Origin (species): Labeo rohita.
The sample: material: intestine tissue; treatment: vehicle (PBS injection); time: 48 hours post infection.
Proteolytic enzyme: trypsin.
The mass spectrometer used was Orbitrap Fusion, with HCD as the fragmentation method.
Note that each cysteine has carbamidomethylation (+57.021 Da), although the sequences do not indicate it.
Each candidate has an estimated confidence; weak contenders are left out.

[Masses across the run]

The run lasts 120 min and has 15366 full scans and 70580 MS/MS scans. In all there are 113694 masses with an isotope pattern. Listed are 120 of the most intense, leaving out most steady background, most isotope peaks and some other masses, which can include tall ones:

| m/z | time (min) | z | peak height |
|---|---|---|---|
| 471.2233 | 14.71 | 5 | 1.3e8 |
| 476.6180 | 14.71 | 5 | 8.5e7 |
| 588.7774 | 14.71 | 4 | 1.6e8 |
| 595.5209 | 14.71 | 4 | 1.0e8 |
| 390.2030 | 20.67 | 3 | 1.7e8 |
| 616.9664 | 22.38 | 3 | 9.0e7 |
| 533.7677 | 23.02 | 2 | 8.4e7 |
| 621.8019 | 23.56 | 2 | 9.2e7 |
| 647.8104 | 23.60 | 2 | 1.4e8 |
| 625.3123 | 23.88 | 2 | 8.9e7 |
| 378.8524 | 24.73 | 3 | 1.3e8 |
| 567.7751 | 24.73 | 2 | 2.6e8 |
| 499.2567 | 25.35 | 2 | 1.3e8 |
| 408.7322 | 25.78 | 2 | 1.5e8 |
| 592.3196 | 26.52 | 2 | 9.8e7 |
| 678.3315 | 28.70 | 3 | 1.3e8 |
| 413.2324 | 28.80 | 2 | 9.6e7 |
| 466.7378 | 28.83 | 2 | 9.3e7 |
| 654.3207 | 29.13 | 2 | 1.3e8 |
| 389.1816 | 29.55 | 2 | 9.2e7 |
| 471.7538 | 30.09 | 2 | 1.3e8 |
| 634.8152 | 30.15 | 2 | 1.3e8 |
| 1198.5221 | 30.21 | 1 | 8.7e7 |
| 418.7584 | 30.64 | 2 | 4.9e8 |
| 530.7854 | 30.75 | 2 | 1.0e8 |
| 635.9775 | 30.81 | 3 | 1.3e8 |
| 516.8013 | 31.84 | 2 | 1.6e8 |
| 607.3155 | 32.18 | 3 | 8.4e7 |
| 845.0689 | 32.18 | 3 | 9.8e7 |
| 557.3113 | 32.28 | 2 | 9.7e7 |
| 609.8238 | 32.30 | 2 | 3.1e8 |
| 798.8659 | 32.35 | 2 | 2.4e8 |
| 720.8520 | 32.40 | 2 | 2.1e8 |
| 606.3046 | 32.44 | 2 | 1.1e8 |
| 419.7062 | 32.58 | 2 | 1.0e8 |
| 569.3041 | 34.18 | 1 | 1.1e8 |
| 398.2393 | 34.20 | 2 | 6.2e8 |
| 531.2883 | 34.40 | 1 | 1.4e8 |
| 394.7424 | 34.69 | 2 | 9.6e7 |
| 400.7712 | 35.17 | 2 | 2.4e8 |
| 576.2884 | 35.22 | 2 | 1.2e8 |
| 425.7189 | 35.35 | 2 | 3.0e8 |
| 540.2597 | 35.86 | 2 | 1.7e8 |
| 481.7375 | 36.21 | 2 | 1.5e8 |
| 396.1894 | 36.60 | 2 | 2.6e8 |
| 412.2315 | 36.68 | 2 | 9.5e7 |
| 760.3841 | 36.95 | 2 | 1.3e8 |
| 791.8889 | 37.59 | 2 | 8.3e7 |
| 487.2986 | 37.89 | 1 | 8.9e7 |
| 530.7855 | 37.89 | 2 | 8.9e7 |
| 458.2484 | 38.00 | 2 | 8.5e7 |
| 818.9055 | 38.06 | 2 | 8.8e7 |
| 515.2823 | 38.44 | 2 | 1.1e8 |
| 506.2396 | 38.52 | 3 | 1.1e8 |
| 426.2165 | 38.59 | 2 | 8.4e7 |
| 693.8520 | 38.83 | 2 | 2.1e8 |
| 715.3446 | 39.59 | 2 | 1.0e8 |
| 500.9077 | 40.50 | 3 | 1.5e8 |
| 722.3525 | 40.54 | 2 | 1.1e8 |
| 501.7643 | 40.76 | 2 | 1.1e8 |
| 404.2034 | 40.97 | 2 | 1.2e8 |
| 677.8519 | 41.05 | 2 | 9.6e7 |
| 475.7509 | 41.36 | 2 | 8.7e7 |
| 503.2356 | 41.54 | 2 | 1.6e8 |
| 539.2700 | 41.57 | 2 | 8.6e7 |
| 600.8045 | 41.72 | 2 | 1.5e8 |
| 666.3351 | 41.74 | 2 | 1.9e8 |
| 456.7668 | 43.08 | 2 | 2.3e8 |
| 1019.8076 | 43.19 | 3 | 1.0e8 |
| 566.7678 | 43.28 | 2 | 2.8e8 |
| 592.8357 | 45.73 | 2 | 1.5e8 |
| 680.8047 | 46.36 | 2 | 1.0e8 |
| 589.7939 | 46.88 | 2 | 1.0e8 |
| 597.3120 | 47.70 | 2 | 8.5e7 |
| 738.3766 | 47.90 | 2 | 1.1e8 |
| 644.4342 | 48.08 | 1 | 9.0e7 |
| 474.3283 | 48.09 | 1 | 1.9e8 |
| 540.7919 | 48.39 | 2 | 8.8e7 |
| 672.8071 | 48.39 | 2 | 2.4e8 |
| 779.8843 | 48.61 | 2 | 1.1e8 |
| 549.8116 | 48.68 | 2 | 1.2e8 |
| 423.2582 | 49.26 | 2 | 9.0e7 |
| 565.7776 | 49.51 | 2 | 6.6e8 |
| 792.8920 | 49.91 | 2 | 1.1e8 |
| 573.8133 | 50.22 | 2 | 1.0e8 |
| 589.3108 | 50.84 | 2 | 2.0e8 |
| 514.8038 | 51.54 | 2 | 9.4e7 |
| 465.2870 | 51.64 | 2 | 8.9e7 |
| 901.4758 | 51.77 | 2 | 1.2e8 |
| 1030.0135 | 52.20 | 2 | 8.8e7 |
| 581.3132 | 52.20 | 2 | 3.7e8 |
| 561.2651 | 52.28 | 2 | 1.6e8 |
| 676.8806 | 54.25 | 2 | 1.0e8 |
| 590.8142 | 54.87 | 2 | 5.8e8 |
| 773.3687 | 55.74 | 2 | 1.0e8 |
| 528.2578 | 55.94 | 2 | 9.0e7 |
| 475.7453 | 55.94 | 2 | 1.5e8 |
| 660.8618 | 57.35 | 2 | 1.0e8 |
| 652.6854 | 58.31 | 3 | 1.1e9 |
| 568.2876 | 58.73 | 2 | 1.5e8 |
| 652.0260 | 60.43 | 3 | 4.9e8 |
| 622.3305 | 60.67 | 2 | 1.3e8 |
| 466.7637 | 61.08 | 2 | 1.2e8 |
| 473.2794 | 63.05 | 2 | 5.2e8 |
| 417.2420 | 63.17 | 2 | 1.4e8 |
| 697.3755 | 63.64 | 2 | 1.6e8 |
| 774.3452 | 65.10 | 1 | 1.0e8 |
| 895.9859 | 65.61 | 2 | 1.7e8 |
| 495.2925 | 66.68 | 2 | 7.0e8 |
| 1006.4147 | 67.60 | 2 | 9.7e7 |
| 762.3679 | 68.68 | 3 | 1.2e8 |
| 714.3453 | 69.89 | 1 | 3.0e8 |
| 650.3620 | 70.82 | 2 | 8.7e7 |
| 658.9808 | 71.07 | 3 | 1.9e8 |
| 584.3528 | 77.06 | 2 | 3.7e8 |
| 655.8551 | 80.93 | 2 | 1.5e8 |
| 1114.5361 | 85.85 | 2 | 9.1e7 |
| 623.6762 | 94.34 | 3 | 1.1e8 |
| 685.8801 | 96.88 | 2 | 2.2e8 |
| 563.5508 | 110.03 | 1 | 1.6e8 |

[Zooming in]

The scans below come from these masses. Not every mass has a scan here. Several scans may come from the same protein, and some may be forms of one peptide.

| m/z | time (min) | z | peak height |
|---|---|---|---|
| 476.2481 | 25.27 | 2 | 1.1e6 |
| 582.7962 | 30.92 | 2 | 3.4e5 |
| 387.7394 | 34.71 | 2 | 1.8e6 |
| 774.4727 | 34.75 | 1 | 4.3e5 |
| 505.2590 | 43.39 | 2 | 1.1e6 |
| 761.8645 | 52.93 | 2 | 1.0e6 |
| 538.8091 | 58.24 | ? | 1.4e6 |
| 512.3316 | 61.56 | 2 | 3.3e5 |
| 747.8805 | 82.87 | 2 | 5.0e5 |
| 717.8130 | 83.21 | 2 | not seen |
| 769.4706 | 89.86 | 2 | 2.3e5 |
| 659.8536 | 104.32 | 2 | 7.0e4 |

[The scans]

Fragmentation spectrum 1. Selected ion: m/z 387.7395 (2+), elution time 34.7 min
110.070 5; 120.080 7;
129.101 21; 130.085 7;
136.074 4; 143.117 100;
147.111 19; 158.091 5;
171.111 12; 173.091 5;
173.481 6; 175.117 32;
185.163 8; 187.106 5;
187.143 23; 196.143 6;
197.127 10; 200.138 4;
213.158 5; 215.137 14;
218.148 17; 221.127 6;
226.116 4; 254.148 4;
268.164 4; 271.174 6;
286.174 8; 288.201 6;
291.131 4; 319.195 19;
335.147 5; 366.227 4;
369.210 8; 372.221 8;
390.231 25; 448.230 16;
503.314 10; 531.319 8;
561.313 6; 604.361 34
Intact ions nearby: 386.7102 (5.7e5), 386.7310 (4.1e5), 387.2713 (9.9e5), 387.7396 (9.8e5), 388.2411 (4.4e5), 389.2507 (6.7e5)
Peptide call: GITLATAK (very high, 99%)
From: Talin-1 isoform X1 (ROHU_010429, A0A498LW71)
What each peak is: 129.101 = y1-H2O, 130.085 = y1-NH3, 143.117 = a2, 147.111 = y1, 171.111 = b2, 173.091 = int. AT, 187.106 = y4-NH3++, 187.143 = int. IT-CO, 197.127 = int. IT-H2O, 200.138 = y2-H2O, 215.137 = int. IT, 218.148 = y2, 254.148 = b3-H2O, 268.164 = int. TLA-H2O, 286.174 = int. TLA, 319.195 = y3, 372.221 = y4-H2O, 390.231 = y4, 503.314 = y5, 604.361 = y6

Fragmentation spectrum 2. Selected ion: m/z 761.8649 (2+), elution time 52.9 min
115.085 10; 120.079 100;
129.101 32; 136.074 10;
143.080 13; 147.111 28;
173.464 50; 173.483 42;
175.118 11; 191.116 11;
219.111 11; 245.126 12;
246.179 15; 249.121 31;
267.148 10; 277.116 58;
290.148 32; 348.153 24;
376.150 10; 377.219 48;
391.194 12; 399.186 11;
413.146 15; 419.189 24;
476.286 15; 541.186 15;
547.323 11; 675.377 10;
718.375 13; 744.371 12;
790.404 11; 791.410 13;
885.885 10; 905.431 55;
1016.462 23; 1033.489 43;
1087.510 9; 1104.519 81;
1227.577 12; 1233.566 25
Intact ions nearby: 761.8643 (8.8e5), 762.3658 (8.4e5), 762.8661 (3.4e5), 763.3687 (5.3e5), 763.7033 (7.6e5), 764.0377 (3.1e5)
Peptide call: AAFEAQDDQAVMVK (very high, 99%)
From: Talin-1 isoform X1 (ROHU_010429, A0A498LW71)
What each peak is: 115.085 = a2, 120.079 = imm. F, 129.101 = y1-H2O, 143.080 = b2, 147.111 = y1, 191.116 = int. AF-CO, 219.111 = int. AF, 246.179 = y2, 249.121 = int. FE-CO, 277.116 = int. FE, 290.148 = b3, 348.153 = int. AFE, 377.219 = y3, 391.194 = a4, 419.189 = b4, 476.286 = y4, 547.323 = y5, 675.377 = y6, 790.404 = y7, 905.431 = y8, 1016.462 = y9-NH3, 1033.489 = y9, 1104.519 = y10, 1233.566 = y11

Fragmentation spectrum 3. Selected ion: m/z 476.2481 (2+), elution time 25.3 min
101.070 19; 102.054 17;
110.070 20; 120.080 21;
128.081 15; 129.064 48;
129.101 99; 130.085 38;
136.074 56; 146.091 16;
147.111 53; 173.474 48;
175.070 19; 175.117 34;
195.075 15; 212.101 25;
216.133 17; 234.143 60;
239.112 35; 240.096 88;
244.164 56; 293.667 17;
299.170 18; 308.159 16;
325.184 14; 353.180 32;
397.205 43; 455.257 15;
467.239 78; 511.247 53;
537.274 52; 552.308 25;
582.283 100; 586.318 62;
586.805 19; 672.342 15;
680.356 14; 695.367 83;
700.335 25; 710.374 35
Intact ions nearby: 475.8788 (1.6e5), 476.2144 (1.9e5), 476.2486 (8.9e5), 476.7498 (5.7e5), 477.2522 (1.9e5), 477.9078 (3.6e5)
Peptide call: QQLANYSK (very high, 99%)
From: Talin-1 isoform X1 (ROHU_010429, A0A498LW71)
What each peak is: 101.070 = a1, 129.101 = y1-H2O, 130.085 = y1-NH3, 136.074 = imm. Y, 147.111 = y1, 216.133 = y2-H2O, 234.143 = y2, 239.112 = b2-H2O, 240.096 = b2-NH3, 299.170 = int. LAN, 353.180 = b3-NH3, 397.205 = y3, 467.239 = prec-H2O++, 511.247 = y4, 537.274 = b5-H2O, 582.283 = y5, 695.367 = y6, 700.335 = b6-H2O

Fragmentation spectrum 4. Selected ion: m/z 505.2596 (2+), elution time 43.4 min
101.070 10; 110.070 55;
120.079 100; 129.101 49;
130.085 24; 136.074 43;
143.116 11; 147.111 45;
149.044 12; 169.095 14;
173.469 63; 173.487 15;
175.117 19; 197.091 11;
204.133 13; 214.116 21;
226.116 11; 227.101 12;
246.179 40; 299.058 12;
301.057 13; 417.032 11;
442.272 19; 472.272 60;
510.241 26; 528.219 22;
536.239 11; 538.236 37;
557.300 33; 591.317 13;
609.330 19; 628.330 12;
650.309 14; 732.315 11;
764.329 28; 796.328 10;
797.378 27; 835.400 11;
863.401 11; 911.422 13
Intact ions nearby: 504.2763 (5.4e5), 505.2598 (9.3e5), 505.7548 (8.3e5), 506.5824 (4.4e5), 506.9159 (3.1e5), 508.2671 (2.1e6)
Peptide call: [-17.0265]-QAAFHPEVK (very high, 98%)
From: Talin-1 isoform X1 (ROHU_010429, A0A498LW71)
What each peak is: 101.070 = imm. Q, 110.070 = imm. H, 120.079 = imm. F, 129.101 = y1-H2O, 130.085 = y1-NH3, 147.111 = y1, 226.116 = a3, 227.101 = int. PE, 246.179 = y2, 472.272 = y4, 510.241 = a5, 538.236 = b5, 591.317 = y5-H2O, 609.330 = y5, 764.329 = b7, 835.400 = a8, 863.401 = b8

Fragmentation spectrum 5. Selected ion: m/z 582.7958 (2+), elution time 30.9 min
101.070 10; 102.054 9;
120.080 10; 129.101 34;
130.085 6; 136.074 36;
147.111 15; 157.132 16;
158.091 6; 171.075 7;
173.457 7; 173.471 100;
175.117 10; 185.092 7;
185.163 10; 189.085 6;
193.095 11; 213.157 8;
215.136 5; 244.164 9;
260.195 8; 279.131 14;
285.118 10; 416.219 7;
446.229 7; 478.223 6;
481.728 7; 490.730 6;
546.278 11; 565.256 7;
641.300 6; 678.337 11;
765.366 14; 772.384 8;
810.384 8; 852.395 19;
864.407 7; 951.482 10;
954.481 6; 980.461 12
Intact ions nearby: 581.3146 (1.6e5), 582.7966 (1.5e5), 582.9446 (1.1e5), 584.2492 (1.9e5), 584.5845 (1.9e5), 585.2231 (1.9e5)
Peptide call: AIQSSLSSSER (very high, 99%)
From: Spectrin beta chain (ROHU_022866, A0A498LI98)
What each peak is: 101.070 = imm. Q, 102.054 = imm. E, 157.132 = a2, 158.091 = y1-NH3, 175.117 = y1, 478.223 = y4, 481.728 = y9-H2O++, 490.730 = y9++, 565.256 = y5, 678.337 = y6, 765.366 = y7, 852.395 = y8, 980.461 = y9

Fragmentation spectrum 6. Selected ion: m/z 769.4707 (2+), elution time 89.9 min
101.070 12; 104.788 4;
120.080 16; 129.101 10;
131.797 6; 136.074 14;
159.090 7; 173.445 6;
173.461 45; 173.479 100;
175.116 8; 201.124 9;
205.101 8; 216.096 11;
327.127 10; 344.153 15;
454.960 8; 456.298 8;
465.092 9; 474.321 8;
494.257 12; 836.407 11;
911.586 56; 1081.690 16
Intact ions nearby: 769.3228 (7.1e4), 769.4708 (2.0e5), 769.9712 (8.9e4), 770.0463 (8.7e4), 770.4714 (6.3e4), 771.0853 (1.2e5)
Peptide call: TNQLGIPQLVLLTK (high, 90%)
From: TLDc domain-containing protein (H4Q32_004274, A0ABQ8MXZ6)
What each peak is: 101.070 = imm. Q, 129.101 = y1-H2O, 216.096 = b2, 327.127 = b3-NH3, 344.153 = b3, 456.298 = y8++, 474.321 = y4, 911.586 = y8, 1081.690 = y10

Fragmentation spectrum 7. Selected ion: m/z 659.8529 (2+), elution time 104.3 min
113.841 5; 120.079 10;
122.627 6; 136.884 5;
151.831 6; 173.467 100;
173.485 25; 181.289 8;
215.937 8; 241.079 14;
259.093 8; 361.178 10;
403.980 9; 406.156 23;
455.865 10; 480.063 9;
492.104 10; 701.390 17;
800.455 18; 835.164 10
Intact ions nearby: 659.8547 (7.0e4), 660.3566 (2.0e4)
Peptide call: [+42.0106]-SEFLVNLLGER (very high, 99%)
From: Nucleoredoxin (ROHU_034210, A0A498LAH8)
What each peak is: 120.079 = imm. F, 241.079 = b2-H2O, 259.093 = b2, 361.178 = y3, 406.156 = b3, 701.390 = y6, 800.455 = y7

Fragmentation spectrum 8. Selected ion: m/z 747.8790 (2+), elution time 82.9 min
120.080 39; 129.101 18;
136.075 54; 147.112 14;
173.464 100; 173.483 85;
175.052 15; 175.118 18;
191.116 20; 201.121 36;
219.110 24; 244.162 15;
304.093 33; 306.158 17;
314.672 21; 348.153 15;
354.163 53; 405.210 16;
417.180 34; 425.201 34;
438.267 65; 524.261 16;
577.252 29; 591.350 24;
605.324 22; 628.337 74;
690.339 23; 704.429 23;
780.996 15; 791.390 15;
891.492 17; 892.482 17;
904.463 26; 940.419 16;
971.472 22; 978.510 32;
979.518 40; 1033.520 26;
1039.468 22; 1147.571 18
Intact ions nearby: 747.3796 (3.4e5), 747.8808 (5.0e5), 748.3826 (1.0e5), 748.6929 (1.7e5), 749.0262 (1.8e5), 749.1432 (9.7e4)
Peptide call: [-17.0265]-QELAVFSSPDPPPK (high, 85%) or other (very low, 15%)
From: Talin-1 isoform X1 (ROHU_010429, A0A498LW71)
What each peak is: 120.080 = imm. F, 129.101 = y1-H2O, 147.112 = y1, 244.162 = y2, 354.163 = b3, 405.210 = int. AVFS, 425.201 = b4, 438.267 = y4, 524.261 = b5, 971.472 = y9, 1039.468 = b10-H2O

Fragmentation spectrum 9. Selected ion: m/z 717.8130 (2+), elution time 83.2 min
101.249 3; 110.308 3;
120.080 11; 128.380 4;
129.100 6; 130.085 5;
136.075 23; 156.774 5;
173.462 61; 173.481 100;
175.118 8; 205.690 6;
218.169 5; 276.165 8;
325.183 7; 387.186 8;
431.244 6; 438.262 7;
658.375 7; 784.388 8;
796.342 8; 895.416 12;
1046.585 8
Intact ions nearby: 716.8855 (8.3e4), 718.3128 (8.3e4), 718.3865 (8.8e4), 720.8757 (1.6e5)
Peptide call: none found

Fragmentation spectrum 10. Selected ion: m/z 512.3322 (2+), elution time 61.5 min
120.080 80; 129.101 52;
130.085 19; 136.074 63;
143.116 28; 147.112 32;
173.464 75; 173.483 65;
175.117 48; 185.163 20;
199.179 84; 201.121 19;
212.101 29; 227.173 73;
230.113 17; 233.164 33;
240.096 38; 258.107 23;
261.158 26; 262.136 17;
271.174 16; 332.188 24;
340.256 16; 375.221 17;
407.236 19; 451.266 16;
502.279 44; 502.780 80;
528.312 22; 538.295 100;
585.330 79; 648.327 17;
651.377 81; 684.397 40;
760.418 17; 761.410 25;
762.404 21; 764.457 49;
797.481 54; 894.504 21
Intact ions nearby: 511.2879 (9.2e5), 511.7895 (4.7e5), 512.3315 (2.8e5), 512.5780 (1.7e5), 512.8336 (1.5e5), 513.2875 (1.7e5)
Peptide call: ILLVGPVGAGK (very high, 99%)
From: TLDc domain-containing protein (H4Q32_004274, A0ABQ8MXZ6)
What each peak is: 129.101 = y1-H2O, 130.085 = y1-NH3, 147.112 = y1, 199.179 = a2, 227.173 = b2, 332.188 = y4, 340.256 = b3, 528.312 = y6, 585.330 = y7, 684.397 = y8, 797.481 = y9

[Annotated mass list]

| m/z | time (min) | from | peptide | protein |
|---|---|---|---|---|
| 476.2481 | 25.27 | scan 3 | QQLANYSK | Talin-1 isoform X1 (A0A498LW71) |
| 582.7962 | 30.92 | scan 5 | AIQSSLSSSER | Spectrin beta chain (A0A498LI98) |
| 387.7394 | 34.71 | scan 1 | GITLATAK | Talin-1 isoform X1 (A0A498LW71) |
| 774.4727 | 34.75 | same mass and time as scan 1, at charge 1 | GITLATAK | Talin-1 isoform X1 (A0A498LW71) |
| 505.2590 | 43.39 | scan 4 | [-17.0265]-QAAFHPEVK | Talin-1 isoform X1 (A0A498LW71) |
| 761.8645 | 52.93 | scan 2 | AAFEAQDDQAVMVK | Talin-1 isoform X1 (A0A498LW71) |
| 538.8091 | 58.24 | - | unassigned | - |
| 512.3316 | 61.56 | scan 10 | ILLVGPVGAGK | TLDc domain-containing protein (A0ABQ8MXZ6) |
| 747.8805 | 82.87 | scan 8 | [-17.0265]-QELAVFSSPDPPPK | Talin-1 isoform X1 (A0A498LW71) |
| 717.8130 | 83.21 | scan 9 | unassigned | - |
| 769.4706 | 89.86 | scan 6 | TNQLGIPQLVLLTK | TLDc domain-containing protein (A0ABQ8MXZ6) |
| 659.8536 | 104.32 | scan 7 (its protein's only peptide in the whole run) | [+42.0106]-SEFLVNLLGER | Nucleoredoxin (A0A498LAH8) (rests on one peptide) |

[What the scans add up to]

- Scans 1, 2, 3, 4 and 8: 5 peptides of Talin-1 isoform X1 (ROHU_010429, A0A498LW71). These scans cover residues 2111-2124, 2137-2144, 2177-2185, 2223-2230 and 2425-2438 of its 2491 residues.
- Scans 6 and 10: 2 peptides of TLDc domain-containing protein (H4Q32_004274, A0ABQ8MXZ6). These scans cover residues 1453-1463 and 1599-1612 of its 2307 residues.